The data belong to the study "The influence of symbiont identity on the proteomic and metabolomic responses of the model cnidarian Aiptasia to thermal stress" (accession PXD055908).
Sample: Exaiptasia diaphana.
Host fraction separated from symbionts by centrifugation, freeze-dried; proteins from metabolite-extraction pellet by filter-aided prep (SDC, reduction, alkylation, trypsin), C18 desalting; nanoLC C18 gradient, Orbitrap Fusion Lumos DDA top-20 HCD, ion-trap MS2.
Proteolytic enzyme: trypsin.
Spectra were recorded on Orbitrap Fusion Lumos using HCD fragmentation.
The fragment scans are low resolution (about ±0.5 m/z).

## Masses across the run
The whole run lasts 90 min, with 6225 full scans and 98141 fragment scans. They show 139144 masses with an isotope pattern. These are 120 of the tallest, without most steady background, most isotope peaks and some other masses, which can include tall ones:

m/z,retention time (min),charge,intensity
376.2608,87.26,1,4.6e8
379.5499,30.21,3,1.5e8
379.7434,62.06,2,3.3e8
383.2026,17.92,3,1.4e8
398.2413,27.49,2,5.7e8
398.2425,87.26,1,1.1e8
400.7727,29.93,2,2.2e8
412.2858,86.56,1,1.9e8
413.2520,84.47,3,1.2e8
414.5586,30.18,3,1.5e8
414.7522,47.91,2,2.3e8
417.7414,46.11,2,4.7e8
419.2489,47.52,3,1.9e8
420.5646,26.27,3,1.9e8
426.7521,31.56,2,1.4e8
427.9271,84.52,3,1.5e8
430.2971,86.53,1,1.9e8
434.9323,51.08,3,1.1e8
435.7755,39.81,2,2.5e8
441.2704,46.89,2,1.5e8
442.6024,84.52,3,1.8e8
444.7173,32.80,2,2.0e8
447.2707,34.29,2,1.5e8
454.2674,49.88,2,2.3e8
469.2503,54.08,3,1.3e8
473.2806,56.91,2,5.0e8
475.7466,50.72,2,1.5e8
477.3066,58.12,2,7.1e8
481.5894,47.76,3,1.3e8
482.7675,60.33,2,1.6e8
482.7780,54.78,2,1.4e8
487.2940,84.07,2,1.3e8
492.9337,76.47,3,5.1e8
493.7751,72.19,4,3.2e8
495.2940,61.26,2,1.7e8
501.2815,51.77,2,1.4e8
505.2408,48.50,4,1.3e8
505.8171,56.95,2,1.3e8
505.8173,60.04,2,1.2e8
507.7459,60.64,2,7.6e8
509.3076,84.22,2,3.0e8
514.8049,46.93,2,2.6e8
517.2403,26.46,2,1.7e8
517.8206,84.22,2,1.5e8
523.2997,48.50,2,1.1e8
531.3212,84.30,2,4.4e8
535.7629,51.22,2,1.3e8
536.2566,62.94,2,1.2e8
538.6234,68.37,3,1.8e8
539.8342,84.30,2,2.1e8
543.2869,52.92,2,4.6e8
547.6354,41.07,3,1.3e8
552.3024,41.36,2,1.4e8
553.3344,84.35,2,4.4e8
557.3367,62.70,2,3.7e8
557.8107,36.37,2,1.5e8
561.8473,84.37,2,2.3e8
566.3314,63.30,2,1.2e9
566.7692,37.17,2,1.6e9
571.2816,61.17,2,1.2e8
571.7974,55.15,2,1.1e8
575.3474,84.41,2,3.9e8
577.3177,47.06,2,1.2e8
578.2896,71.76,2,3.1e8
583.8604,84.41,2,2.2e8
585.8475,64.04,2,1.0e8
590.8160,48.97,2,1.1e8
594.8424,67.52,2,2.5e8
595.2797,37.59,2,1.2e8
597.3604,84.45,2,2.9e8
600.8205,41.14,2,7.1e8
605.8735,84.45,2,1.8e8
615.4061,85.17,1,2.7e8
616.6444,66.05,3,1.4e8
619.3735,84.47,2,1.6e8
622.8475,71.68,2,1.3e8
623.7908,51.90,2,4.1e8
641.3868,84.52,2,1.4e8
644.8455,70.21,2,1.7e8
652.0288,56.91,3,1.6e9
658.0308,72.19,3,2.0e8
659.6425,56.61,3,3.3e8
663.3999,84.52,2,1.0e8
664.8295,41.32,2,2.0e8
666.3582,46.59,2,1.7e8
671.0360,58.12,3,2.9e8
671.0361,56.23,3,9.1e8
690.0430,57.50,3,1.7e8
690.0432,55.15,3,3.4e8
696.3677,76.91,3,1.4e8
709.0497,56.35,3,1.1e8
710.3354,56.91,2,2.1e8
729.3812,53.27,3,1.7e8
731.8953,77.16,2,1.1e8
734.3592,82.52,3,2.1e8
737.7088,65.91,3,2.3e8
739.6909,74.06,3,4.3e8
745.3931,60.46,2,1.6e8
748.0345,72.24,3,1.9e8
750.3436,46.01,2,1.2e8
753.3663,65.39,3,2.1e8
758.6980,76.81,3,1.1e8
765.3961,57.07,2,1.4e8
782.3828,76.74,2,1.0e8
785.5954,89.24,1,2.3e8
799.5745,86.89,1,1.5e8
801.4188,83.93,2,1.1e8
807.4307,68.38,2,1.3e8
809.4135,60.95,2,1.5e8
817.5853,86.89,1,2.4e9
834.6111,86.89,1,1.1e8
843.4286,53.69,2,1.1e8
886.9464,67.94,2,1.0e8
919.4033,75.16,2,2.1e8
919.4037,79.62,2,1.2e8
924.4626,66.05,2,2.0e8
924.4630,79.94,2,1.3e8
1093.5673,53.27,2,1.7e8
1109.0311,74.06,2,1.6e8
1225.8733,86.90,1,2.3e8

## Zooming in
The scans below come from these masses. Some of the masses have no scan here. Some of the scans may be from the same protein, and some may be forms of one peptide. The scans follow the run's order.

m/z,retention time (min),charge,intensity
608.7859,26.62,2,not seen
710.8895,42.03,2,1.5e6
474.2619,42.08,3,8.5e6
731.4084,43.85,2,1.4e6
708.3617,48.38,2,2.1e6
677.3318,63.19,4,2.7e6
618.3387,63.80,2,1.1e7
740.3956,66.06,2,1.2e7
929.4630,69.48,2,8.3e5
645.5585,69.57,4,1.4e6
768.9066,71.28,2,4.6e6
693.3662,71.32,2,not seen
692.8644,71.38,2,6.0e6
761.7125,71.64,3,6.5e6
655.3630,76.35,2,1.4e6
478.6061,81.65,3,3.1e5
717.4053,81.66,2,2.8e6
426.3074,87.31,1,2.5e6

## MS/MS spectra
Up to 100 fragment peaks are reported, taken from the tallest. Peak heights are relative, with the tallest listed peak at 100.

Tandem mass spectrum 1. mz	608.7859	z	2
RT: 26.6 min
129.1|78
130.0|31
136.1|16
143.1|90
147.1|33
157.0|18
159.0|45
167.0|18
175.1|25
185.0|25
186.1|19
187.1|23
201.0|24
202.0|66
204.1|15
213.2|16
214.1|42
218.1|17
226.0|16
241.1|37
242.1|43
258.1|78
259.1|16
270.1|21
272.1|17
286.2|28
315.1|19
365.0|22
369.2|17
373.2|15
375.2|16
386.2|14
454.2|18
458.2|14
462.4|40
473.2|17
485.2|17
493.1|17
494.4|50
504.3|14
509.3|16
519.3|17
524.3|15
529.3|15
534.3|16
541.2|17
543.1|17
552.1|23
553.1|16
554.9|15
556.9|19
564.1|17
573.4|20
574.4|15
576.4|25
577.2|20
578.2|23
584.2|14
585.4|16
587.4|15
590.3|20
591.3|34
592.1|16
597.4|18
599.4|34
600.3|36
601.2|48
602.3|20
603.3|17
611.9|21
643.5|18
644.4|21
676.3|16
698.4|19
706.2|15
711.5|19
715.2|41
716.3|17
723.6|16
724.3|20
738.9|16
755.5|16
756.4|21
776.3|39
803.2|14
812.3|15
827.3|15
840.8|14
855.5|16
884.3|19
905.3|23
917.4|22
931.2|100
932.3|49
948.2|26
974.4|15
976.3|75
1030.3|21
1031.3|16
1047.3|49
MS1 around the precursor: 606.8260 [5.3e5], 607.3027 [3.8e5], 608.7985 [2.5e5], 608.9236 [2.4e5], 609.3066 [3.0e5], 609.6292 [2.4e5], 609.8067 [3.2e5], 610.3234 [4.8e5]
Assignments: 129.1 [y1-H2O]; 147.1 [y1]; 258.1 [a2]; 286.2 [b2]; 373.2 [b3]; 375.2 [y3]; 504.3 [y4]; 599.4 [parent-H2O 2+]; 601.2 [y5]; 602.3 [y5 iso1]; 715.2 [y6]; 716.3 [y6 iso1]; 931.2 [y8]; 932.3 [y8 iso1]; 1030.3 [y9]; 1031.3 [y9 iso1]
Proposed peptide: WVSENPENNK (prob. 99%)
Protein: Uncharacterized protein (A0A913XDD7)

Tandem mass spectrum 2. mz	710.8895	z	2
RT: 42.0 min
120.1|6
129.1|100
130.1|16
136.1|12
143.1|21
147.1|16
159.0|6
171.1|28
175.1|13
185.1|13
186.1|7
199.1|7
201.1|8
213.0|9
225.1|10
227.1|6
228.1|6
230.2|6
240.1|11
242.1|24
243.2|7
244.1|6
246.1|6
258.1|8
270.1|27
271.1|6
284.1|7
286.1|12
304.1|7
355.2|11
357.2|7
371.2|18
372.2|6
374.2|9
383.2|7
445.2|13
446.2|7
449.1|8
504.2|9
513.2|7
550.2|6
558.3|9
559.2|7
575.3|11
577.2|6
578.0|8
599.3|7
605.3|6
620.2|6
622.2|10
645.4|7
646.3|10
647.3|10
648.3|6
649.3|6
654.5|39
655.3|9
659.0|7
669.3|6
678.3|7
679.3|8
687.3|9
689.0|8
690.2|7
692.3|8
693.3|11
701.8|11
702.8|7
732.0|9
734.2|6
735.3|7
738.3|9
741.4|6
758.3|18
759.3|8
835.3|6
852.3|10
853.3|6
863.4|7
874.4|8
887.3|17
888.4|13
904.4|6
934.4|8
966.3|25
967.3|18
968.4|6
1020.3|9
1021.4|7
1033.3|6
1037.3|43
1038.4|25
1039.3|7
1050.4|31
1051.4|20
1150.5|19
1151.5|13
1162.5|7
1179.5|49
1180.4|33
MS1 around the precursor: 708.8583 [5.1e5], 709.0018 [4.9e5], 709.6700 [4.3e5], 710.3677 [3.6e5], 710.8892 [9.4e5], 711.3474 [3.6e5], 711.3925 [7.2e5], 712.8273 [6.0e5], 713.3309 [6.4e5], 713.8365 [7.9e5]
Assignments: 129.1 [y1-H2O]; 136.1 [immonium Y]; 147.1 [y1]; 225.1 [b2-NH3]; 242.1 [b2]; 246.1 [y2]; 357.2 [y3-NH3]; 371.2 [b3]; 372.2 [b3 iso1]; 374.2 [y3]; 445.2 [y4]; 558.3 [y5]; 646.3 [b5-NH3]; 654.5 [y11 2+]; 669.3 [y6-H2O]; 687.3 [y6]; 701.8 [parent-H2O 2+]; 734.2 [b6]; 741.4 [y7-NH3]; 758.3 [y7]; 759.3 [y7 iso1]; 863.4 [b7]; 887.3 [y8]; 1033.3 [y9-NH3]; 1050.4 [y9]; 1051.4 [y9 iso1]; 1162.5 [y10-NH3]; 1179.5 [y10]; 1180.4 [y10 iso1]
Proposed peptide: IKEYEAELAQVK (prob. 99%)
Protein: ATP synthase subunit d, mitochondrial (A0A913XA91)

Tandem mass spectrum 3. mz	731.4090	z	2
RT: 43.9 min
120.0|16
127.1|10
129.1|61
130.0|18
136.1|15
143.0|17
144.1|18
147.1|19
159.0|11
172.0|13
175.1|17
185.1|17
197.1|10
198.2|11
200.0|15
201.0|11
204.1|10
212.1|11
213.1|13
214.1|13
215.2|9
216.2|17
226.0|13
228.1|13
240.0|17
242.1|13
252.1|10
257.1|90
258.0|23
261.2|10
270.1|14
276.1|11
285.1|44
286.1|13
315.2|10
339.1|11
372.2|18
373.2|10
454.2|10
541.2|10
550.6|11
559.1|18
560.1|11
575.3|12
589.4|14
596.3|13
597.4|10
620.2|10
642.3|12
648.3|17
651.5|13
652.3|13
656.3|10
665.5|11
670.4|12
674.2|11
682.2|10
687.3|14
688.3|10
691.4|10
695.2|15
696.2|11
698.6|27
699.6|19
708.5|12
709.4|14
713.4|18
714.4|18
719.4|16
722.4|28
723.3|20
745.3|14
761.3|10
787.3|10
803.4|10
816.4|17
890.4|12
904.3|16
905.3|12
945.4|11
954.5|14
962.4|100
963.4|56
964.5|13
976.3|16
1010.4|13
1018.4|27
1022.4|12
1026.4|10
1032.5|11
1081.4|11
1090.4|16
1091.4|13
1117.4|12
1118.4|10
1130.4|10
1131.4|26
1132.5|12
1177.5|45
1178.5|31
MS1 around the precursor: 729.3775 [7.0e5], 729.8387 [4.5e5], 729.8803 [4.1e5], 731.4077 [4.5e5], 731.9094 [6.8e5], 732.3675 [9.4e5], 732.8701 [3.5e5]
Assignments: 120.0 [immonium F]; 129.1 [y1-H2O]; 144.1 [a1]; 147.1 [y1]; 172.0 [b1]; 257.1 [a2]; 285.1 [b2]; 372.2 [b3]; 589.4 [y11 2+]; 596.3 [y5]; 695.2 [y6]; 722.4 [parent-H2O 2+]; 962.4 [y9]; 963.4 [y9 iso1]; 1090.4 [y10]; 1091.4 [y10 iso1]; 1177.5 [y11]; 1178.5 [y11 iso1]
Proposed peptide: (+57.02)-NISKPGLVSSFQK (prob. 70%); else something else (prob. 30%)
Protein: ATP synthase subunit d, mitochondrial (A0A913XA91), if the peptide is right

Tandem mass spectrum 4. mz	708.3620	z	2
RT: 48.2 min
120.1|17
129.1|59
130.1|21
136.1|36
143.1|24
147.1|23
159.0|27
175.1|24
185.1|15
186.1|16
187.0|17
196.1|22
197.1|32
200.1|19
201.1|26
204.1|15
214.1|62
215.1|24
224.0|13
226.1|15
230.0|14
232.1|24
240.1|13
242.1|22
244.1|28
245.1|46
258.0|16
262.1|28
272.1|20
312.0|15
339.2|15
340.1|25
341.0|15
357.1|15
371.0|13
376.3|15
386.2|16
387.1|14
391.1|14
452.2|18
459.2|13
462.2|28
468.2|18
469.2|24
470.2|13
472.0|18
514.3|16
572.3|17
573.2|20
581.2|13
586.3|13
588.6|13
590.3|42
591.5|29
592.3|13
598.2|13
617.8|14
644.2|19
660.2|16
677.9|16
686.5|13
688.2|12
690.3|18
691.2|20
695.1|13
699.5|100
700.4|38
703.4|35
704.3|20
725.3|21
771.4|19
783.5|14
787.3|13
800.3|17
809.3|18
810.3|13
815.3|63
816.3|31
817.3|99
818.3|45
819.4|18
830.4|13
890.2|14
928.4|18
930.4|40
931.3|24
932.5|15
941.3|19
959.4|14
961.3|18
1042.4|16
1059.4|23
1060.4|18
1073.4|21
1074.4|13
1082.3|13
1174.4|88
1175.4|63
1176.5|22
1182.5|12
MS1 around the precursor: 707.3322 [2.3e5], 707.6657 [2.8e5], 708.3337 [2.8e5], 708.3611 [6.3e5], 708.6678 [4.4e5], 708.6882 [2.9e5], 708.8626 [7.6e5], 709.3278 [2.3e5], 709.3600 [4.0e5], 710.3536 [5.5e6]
Assignments: 175.1 [y1]; 214.1 [a2]; 224.0 [b2-H2O]; 242.1 [b2]; 262.1 [y2]; 339.2 [b3-H2O]; 340.1 [b3-NH3]; 357.1 [b3]; 391.1 [y3]; 462.2 [y4]; 468.2 [b4-H2O]; 469.2 [b4-NH3]; 581.2 [b5-H2O]; 590.3 [y5]; 699.5 [parent-H2O 2+]; 703.4 [y6]; 704.3 [y6 iso1]; 809.3 [b7-NH3]; 817.3 [y7]; 818.3 [y7 iso1]; 930.4 [y8]; 931.3 [y8 iso1]; 1059.4 [y9]; 1060.4 [y9 iso1]; 1174.4 [y10]; 1175.4 [y10 iso1]
Proposed peptide: QIDEINLQAESR (prob. 99%)
Protein: Uncharacterized protein (A0A913XDD7)

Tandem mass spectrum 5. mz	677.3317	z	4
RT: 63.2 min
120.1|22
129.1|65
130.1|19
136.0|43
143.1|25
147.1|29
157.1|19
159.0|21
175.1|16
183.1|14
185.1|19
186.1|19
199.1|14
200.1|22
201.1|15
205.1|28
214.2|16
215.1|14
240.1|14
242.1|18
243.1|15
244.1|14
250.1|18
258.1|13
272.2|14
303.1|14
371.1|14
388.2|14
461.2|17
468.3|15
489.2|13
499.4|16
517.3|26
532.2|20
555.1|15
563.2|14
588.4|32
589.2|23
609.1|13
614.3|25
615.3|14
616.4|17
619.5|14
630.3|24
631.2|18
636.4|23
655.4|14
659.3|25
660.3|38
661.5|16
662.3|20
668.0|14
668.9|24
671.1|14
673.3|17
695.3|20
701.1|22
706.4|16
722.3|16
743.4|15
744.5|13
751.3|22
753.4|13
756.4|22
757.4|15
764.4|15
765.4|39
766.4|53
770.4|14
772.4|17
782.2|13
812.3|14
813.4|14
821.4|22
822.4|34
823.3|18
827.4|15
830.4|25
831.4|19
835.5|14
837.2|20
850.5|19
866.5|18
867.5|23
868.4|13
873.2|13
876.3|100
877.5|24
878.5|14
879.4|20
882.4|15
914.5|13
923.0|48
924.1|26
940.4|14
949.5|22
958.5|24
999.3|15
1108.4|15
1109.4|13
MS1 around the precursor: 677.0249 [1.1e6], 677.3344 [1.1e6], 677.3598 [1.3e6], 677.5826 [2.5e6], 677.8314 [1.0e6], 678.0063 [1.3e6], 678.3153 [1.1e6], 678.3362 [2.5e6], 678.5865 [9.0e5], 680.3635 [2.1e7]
Assignments: 120.1 [immonium F]; 129.1 [y1-H2O]; 136.0 [immonium Y]; 147.1 [y1]; 200.1 [b2]; 388.2 [y3]; 517.3 [y4]; 614.3 [y5]; 751.3 [y6]; 765.4 [y12 2+]; 822.4 [y13 2+]; 866.5 [y7]; 1108.4 [y9]
Proposed peptide: AQKPFEDM(+15.99)TIEEYLEDHPELKK (prob. 99%)
Protein: ATP synthase subunit d, mitochondrial (A0A913XA91)

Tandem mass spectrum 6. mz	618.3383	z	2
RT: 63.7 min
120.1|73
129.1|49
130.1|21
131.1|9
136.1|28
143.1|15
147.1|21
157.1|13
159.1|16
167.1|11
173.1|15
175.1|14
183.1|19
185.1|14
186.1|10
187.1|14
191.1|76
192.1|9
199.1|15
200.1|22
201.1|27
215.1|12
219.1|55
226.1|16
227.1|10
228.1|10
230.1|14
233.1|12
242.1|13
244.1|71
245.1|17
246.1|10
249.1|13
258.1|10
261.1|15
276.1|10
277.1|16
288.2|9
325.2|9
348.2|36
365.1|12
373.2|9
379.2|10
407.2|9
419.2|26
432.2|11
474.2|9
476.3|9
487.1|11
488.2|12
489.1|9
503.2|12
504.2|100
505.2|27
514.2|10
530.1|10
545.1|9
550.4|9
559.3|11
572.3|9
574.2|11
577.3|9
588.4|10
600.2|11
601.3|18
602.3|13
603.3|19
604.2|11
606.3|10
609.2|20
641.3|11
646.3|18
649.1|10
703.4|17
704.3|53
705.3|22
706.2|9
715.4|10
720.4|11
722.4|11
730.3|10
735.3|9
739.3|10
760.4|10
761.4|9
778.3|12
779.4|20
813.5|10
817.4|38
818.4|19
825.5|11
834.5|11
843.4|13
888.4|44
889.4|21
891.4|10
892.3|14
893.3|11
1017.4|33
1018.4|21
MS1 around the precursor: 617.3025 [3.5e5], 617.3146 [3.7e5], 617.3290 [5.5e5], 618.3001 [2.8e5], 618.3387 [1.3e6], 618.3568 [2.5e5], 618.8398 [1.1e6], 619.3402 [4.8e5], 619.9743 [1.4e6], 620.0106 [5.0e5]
Assignments: 120.1 [immonium F]; 129.1 [y1-H2O]; 136.1 [immonium Y]; 147.1 [y1]; 191.1 [a2]; 201.1 [b2-H2O]; 219.1 [b2]; 226.1 [y2-H2O]; 244.1 [y2]; 348.2 [b3]; 407.2 [y3]; 419.2 [b4]; 504.2 [y4]; 505.2 [y4 iso1]; 514.2 [b5-H2O]; 603.3 [y5]; 609.2 [parent-H2O 2+]; 704.3 [y6]; 705.3 [y6 iso1]; 817.4 [y7]; 818.4 [y7 iso1]; 888.4 [y8]; 889.4 [y8 iso1]; 1017.4 [y9]; 1018.4 [y9 iso1]
Proposed peptide: AFEAITVPYPK (prob. 99%)
Protein: ATP synthase subunit d, mitochondrial (A0A913XA91)

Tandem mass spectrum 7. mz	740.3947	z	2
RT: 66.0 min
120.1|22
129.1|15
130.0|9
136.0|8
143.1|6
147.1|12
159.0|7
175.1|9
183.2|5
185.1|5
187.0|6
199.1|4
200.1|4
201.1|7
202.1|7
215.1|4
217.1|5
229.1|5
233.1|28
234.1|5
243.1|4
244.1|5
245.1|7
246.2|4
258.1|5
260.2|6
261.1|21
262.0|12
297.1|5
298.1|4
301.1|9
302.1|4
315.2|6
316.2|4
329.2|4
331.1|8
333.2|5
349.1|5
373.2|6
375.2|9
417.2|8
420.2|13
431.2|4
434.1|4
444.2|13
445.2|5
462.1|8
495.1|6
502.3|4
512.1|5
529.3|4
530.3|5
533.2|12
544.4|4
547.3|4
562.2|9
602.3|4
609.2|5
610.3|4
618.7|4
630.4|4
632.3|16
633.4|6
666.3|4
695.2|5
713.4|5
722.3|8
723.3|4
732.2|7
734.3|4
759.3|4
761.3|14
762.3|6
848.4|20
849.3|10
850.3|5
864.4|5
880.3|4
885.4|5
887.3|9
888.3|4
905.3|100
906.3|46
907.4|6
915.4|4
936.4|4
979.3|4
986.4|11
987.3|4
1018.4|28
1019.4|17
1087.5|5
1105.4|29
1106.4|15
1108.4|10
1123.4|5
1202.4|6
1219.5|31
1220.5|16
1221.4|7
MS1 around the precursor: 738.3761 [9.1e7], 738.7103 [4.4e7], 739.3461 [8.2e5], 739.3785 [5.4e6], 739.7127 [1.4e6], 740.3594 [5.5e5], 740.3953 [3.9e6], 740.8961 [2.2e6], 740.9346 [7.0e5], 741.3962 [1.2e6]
Assignments: 120.1 [immonium F]; 175.1 [y1]; 229.1 [y2-NH3]; 233.1 [a2]; 243.1 [b2-H2O]; 261.1 [b2]; 315.2 [y3-H2O]; 333.2 [y3]; 375.2 [b3]; 420.2 [y4]; 434.1 [a4]; 444.2 [b4-H2O]; 462.1 [b4]; 533.2 [y5]; 547.3 [a5]; 632.3 [b6 or y6]; 761.3 [y7]; 762.3 [y7 iso1]; 848.4 [y8 or b8]; 905.3 [y9]; 906.3 [y9 iso1]; 1018.4 [y10]; 1019.4 [y10 iso1]; 1087.5 [y11-H2O]; 1105.4 [y11]; 1106.4 [y11 iso1]; 1219.5 [y12]; 1220.5 [y12 iso1]
Proposed peptide: IFNSLGSEVLSSAR (prob. 99%)
Protein: Uncharacterized protein (A0A913XDD7)

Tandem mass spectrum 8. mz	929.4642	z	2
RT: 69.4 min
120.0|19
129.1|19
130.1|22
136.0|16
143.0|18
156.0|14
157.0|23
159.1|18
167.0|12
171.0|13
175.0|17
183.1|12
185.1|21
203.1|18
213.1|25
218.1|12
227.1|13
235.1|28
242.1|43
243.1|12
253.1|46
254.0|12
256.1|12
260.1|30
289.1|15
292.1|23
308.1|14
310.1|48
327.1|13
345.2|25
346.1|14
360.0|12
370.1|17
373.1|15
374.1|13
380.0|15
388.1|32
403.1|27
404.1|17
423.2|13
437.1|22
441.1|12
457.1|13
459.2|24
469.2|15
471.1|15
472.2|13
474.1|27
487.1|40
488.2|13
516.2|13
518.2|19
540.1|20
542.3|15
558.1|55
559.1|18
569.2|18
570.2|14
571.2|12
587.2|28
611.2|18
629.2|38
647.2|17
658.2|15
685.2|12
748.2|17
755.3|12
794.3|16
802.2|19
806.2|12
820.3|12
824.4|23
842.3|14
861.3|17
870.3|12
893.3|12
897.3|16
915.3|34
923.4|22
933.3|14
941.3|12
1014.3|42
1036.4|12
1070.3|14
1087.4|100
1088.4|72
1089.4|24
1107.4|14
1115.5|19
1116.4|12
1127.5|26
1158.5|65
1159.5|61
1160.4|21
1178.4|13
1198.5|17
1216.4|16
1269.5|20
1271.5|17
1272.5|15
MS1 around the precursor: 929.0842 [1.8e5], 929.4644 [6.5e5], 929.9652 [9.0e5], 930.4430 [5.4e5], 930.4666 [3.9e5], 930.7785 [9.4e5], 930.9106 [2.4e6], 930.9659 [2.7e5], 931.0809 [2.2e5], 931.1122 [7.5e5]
Assignments: 129.1 [y1-H2O]; 130.1 [y1-NH3]; 157.0 [a2]; 159.1 [immonium W]; 167.0 [b2-H2O]; 185.1 [b2]; 218.1 [y2]; 242.1 [b3]; 441.1 [b5-H2O]; 459.2 [b5]; 516.2 [b6]; 518.2 [y4]; 569.2 [b7-H2O]; 587.2 [b7]; 647.2 [y5]; 748.2 [y6]; 861.3 [y7]; 1087.4 [y9]; 1088.4 [y9 iso1]; 1158.5 [y10]
Proposed peptide: AIGGC(+57.02)GAIAPELTENWAK (prob. 99%)
Protein: Uncharacterized protein (A0A913XDD7)

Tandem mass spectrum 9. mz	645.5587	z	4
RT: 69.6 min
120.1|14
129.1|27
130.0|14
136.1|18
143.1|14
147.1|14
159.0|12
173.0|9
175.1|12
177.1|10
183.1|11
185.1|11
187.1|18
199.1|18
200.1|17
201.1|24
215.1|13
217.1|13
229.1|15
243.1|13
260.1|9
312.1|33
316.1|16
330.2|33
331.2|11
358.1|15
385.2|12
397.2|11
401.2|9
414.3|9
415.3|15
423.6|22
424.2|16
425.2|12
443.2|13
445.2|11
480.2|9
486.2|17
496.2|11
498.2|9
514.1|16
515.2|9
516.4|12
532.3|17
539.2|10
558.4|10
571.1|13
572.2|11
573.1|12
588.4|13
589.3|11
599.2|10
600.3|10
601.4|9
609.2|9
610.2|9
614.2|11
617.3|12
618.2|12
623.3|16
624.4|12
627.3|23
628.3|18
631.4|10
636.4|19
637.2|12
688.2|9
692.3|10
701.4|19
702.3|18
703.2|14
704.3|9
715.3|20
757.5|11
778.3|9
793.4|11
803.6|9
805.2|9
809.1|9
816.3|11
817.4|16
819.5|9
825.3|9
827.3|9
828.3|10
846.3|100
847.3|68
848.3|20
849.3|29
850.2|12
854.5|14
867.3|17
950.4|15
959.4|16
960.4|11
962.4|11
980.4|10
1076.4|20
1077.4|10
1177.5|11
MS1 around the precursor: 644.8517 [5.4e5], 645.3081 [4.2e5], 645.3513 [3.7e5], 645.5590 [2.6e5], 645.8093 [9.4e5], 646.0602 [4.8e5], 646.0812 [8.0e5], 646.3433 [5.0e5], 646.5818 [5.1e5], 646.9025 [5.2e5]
Assignments: 120.1 [immonium F]; 136.1 [immonium Y]; 147.1 [y1]; 260.1 [y2]; 312.1 [y5 2+]; 486.2 [y4]; 623.3 [y5]; 701.4 [b6 or y11 2+]; 816.3 [b7]; 867.3 [y7]; 980.4 [y8]; 1177.5 [b10]
Proposed peptide: AQKPFEDM(+15.99)TIEEYLEDHPELK picked at isotope +1 (prob. 99%)
Protein: ATP synthase subunit d, mitochondrial (A0A913XA91)

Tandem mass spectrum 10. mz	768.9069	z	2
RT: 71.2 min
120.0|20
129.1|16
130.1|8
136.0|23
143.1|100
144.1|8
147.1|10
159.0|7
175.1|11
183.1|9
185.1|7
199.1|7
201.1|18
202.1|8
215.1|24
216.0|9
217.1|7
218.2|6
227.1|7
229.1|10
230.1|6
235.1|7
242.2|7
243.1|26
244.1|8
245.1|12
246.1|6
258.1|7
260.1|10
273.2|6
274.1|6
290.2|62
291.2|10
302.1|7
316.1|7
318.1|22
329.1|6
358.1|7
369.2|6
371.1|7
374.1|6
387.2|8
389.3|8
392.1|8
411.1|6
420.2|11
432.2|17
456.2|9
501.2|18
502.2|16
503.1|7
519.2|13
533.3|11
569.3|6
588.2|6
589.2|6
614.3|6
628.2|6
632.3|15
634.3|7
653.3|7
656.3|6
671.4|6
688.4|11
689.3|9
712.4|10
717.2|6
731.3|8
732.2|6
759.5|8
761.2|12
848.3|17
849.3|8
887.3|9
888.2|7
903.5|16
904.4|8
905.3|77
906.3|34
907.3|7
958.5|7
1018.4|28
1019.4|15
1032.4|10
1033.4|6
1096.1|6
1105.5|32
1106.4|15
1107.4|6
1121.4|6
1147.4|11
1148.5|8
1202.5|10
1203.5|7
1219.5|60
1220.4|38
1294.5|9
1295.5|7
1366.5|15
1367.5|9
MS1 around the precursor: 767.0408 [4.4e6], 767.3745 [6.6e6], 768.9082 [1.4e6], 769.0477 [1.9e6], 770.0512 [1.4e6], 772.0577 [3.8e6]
Relative to scan 7, this peptide measures about 57.02 Da heavier. Shared peaks include scan 7's y1, y4, y5, y7, y9, y10, y11 and y12. Moved by the same mass: scan 7's b2 to 318.1, b3 to 432.2, b4 to 519.2.
Assignments: 120.0 [immonium F]; 143.1 [a1]; 175.1 [y1]; 290.2 [a2]; 316.1 [y3-NH3]; 318.1 [b2]; 420.2 [y4]; 432.2 [b3]; 501.2 [b4-H2O]; 519.2 [b4]; 533.3 [y5]; 632.3 [y6 or b5]; 671.4 [b6-H2O]; 761.2 [y7]; 848.3 [y8]; 849.3 [y8 iso1]; 887.3 [b8-H2O or y9-H2O]; 905.3 [y9]; 906.3 [y9 iso1]; 1018.4 [y10]; 1019.4 [y10 iso1]; 1105.5 [y11]; 1106.4 [y11 iso1]; 1202.5 [y12-NH3]; 1203.5 [y12-NH3 iso1]; 1219.5 [y12]; 1220.4 [y12 iso1]; 1366.5 [y13]; 1367.5 [y13 iso1]
Proposed peptide: (+57.02)-IFNSLGSEVLSSAR (prob. 65%); else something else (prob. 35%)
Protein: Uncharacterized protein (A0A913XDD7), if the peptide is right

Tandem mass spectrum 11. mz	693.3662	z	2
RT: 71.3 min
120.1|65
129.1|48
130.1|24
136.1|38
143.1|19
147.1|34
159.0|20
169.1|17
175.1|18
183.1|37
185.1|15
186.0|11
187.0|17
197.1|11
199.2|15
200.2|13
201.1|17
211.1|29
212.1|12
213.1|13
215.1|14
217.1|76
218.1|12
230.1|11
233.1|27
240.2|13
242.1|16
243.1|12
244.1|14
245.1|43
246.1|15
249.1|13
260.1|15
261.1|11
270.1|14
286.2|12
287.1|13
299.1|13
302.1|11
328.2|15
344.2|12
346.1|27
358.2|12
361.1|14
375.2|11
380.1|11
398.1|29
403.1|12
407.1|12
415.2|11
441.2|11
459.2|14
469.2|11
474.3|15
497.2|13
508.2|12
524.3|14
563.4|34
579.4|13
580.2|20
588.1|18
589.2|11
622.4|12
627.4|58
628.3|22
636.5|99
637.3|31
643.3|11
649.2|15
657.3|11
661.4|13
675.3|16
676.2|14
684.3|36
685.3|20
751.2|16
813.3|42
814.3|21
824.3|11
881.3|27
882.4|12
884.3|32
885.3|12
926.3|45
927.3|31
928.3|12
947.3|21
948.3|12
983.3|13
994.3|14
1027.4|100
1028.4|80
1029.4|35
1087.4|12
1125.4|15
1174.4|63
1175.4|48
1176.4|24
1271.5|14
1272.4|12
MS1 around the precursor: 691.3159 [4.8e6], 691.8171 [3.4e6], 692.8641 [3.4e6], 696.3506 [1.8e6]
Assignments: 120.1 [immonium F]; 129.1 [y1-H2O]; 136.1 [immonium Y]; 147.1 [y1]; 183.1 [a2]; 211.1 [b2]; 242.1 [y2-H2O]; 260.1 [y2]; 358.2 [b3]; 361.1 [y3]; 407.1 [y6 2+]; 441.2 [b4-H2O]; 459.2 [b4]; 524.3 [y4]; 636.5 [y10 2+]; 684.3 [y5]; 685.3 [y5 iso1]; 813.3 [y6]; 814.3 [y6 iso1]; 926.3 [y7]; 927.3 [y7 iso1]; 1027.4 [y8]; 1028.4 [y8 iso1]; 1125.4 [b9]; 1174.4 [y9]; 1175.4 [y9 iso1]; 1271.5 [y10]; 1272.4 [y10 iso1]
Proposed peptide: IPFTLEC(+57.02)YTIK picked at isotope +1 (prob. 99%)
Protein: Uncharacterized protein (A0A913XDD7)

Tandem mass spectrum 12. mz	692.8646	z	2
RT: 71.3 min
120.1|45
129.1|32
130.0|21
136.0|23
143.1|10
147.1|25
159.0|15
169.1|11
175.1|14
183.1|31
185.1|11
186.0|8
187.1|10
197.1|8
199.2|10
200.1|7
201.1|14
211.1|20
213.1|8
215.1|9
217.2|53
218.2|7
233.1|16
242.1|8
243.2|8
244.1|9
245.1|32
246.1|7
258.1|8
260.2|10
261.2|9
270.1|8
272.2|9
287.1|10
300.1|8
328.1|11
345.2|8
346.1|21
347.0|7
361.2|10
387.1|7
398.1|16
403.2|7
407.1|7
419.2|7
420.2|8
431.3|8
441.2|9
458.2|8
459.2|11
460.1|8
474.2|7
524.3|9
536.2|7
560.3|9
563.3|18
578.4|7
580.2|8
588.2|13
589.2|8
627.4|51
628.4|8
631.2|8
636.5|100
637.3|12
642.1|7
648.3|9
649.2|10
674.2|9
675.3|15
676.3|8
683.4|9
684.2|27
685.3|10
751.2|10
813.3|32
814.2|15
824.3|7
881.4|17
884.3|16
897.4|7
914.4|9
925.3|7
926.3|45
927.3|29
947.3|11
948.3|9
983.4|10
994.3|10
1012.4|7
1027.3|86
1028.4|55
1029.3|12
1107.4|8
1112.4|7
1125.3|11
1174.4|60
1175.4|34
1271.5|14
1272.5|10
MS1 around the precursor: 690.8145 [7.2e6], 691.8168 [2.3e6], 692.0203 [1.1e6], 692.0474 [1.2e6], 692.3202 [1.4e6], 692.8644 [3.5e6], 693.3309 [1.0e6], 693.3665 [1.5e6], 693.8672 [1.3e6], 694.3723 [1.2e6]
Assignments: 120.1 [immonium F]; 129.1 [y1-H2O]; 136.0 [immonium Y]; 147.1 [y1]; 183.1 [a2]; 211.1 [b2]; 242.1 [y2-H2O]; 260.2 [y2]; 361.2 [y3]; 407.1 [y6 2+]; 431.3 [a4]; 441.2 [b4-H2O]; 459.2 [b4]; 524.3 [y4]; 627.4 [y10-H2O 2+]; 636.5 [y10 2+]; 683.4 [b6-H2O]; 684.2 [y5]; 685.3 [y5 iso1]; 813.3 [y6]; 814.2 [y6 iso1]; 926.3 [y7]; 927.3 [y7 iso1]; 1027.3 [y8]; 1028.4 [y8 iso1]; 1107.4 [b9-H2O]; 1125.3 [b9]; 1174.4 [y9]; 1175.4 [y9 iso1]; 1271.5 [y10]; 1272.5 [y10 iso1]
Proposed peptide: IPFTLEC(+57.02)YTIK (prob. 99%)
Protein: Uncharacterized protein (A0A913XDD7)

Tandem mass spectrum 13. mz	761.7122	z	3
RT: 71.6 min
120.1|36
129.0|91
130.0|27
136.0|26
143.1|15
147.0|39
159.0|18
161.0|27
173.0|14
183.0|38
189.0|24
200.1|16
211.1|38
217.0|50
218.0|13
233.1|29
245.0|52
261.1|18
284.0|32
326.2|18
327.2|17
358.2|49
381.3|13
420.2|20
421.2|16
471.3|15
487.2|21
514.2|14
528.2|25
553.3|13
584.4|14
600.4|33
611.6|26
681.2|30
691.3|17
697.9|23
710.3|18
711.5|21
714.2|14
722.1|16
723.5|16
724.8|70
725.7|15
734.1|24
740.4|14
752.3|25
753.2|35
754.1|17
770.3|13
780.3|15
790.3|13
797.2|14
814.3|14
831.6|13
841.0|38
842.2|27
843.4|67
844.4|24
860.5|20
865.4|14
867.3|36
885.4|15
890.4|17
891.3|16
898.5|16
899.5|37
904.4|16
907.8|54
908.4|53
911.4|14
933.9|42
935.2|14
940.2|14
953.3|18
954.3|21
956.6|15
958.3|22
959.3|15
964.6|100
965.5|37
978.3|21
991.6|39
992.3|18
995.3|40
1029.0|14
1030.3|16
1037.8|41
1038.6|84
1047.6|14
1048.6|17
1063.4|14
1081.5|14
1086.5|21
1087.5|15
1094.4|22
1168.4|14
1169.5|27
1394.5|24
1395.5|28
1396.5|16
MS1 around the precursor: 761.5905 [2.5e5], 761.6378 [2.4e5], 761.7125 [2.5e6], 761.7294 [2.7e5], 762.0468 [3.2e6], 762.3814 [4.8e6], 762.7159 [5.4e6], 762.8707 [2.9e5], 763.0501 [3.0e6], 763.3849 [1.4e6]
Assignments: 120.1 [immonium F]; 129.0 [y1-H2O]; 136.0 [immonium Y]; 147.0 [y1]; 159.0 [immonium W]; 189.0 [b2]; 381.3 [y3]; 528.2 [y4]; 697.9 [y11 2+]; 814.3 [b15 2+]; 841.0 [y14 2+]; 843.4 [y6]; 844.4 [y6 iso1]; 890.4 [y15 2+]; 933.9 [y16 2+]; 958.3 [y7]; 959.3 [y7 iso1]; 991.6 [y17 2+]; 1168.4 [y9]; 1394.5 [y11]
Proposed peptide: TSLDSVSAKPEPIDWEFYAK (prob. 99%)
Protein: ATP synthase subunit d, mitochondrial (A0A913XA91)

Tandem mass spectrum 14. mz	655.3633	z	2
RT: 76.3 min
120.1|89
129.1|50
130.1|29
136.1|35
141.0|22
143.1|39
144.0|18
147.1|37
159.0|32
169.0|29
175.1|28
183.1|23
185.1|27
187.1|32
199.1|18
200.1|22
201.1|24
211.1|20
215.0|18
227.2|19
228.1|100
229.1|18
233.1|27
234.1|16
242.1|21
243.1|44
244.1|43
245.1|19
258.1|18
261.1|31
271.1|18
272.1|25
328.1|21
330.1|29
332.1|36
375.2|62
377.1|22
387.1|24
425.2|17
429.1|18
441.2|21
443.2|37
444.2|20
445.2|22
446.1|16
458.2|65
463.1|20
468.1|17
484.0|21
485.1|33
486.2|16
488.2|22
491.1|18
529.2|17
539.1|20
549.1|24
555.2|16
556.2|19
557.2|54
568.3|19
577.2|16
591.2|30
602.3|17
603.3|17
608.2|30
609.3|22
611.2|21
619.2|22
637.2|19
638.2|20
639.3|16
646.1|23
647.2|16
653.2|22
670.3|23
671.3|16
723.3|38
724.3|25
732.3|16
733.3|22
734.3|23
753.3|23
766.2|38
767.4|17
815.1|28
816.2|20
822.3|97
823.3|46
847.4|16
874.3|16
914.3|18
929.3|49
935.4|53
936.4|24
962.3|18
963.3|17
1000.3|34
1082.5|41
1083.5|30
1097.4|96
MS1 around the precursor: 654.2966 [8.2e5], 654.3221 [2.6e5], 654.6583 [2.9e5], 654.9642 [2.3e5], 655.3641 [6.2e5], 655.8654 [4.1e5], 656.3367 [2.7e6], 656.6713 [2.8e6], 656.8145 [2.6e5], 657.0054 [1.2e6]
Assignments: 120.1 [immonium F]; 129.1 [y1-H2O]; 136.1 [immonium Y]; 147.1 [y1]; 200.1 [a2]; 211.1 [b2-NH3]; 228.1 [b2]; 243.1 [y2-H2O]; 261.1 [y2]; 332.1 [y3]; 375.2 [b3]; 445.2 [y4]; 488.2 [b4]; 608.2 [y5]; 723.3 [y6]; 822.3 [y7]; 823.3 [y7 iso1]; 847.4 [b7-H2O]; 935.4 [y8]; 936.4 [y8 iso1]; 1082.5 [y9]; 1083.5 [y9 iso1]
Proposed peptide: LNFIVDYIANK (prob. 99%)
Protein: glutamine--tRNA ligase (A0A913YMV0)

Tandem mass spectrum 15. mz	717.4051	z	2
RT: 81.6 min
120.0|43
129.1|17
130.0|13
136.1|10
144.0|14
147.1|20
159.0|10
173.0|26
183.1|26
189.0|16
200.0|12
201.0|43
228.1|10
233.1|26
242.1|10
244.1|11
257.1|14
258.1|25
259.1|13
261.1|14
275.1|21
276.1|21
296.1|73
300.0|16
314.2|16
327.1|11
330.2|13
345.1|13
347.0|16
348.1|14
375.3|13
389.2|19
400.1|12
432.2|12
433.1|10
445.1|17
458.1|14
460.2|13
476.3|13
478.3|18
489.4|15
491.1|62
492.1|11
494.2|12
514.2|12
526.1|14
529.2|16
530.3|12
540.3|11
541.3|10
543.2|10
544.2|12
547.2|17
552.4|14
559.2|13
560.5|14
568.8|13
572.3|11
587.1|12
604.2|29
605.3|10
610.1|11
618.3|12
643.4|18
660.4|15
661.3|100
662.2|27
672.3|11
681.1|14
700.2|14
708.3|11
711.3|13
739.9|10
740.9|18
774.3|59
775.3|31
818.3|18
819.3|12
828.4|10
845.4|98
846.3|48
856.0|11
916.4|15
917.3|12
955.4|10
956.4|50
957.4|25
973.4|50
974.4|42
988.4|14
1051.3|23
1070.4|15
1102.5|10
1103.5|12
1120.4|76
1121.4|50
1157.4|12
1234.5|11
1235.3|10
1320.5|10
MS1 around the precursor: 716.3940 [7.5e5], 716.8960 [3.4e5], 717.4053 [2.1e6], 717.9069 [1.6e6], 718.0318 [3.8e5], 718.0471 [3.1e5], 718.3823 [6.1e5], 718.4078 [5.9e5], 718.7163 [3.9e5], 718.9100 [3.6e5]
Assignments: 120.0 [immonium F]; 147.1 [y1]; 173.0 [a2]; 183.1 [b2-H2O]; 201.0 [b2]; 257.1 [y2-H2O]; 275.1 [y2]; 296.1 [b3-H2O]; 314.2 [b3]; 491.1 [y4]; 492.1 [y4 iso1]; 572.3 [b5-NH3]; 604.2 [y5]; 605.3 [y5 iso1]; 660.4 [b6]; 661.3 [y6]; 662.2 [y6 iso1]; 708.3 [parent-H2O 2+]; 774.3 [y7]; 775.3 [y7 iso1]; 828.4 [y8-NH3]; 845.4 [y8]; 846.3 [y8 iso1]; 955.4 [y9-H2O]; 956.4 [y9-NH3]; 957.4 [y9-NH3 iso1]; 973.4 [y9]; 1102.5 [y10-H2O]; 1103.5 [y10-NH3]; 1120.4 [y10]; 1121.4 [y10 iso1]; 1320.5 [y12]
Proposed peptide: ISLFQAIGLSEQK (prob. 99%)
Protein: glutamine--tRNA ligase (A0A913YMV0)

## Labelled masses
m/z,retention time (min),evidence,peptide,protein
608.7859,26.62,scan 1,WVSENPENNK,Uncharacterized protein (A0A913XDD7)
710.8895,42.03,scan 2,IKEYEAELAQVK,"ATP synthase subunit d, mitochondrial (A0A913XA91)"
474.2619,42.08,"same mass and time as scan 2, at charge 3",IKEYEAELAQVK,"ATP synthase subunit d, mitochondrial (A0A913XA91)"
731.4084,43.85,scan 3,(+57.02)-NISKPGLVSSFQK (uncertain),"ATP synthase subunit d, mitochondrial (A0A913XA91), if the peptide is right"
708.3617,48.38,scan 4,QIDEINLQAESR,Uncharacterized protein (A0A913XDD7)
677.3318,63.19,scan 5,AQKPFEDM(+15.99)TIEEYLEDHPELKK,"ATP synthase subunit d, mitochondrial (A0A913XA91)"
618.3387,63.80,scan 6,AFEAITVPYPK,"ATP synthase subunit d, mitochondrial (A0A913XA91)"
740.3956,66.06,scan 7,IFNSLGSEVLSSAR,Uncharacterized protein (A0A913XDD7)
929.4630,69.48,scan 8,AIGGC(+57.02)GAIAPELTENWAK,Uncharacterized protein (A0A913XDD7)
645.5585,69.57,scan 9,AQKPFEDM(+15.99)TIEEYLEDHPELK picked at isotope +1,"ATP synthase subunit d, mitochondrial (A0A913XA91)"
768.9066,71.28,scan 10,(+57.02)-IFNSLGSEVLSSAR (uncertain),"Uncharacterized protein (A0A913XDD7), if the peptide is right"
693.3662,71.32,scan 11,IPFTLEC(+57.02)YTIK picked at isotope +1,Uncharacterized protein (A0A913XDD7)
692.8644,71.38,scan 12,IPFTLEC(+57.02)YTIK,Uncharacterized protein (A0A913XDD7)
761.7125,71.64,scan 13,TSLDSVSAKPEPIDWEFYAK,"ATP synthase subunit d, mitochondrial (A0A913XA91)"
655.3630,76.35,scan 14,LNFIVDYIANK,glutamine--tRNA ligase (A0A913YMV0)
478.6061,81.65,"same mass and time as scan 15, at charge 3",ISLFQAIGLSEQK,glutamine--tRNA ligase (A0A913YMV0)
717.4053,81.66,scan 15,ISLFQAIGLSEQK,glutamine--tRNA ligase (A0A913YMV0)
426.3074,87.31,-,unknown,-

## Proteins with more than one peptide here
- Scans 1, 4, 7, 8, 11 and 12: 5 peptides of Uncharacterized protein (A0A913XDD7). These scans cover residues 111-128, 142-153, 181-194, 467-477 and 536-545 of its 653 residues. Scan 10 may belong here too.
- Scans 2, 5, 6, 9 and 13: 5 peptides of ATP synthase subunit d, mitochondrial (A0A913XA91). These scans cover residues 40-59, 73-83 and 112-145 of its 157 residues. Scan 3 may belong here too.
- Scans 14 and 15: 2 peptides of glutamine--tRNA ligase (A0A913YMV0). These scans cover residues 32-44 and 94-104 of its 902 residues.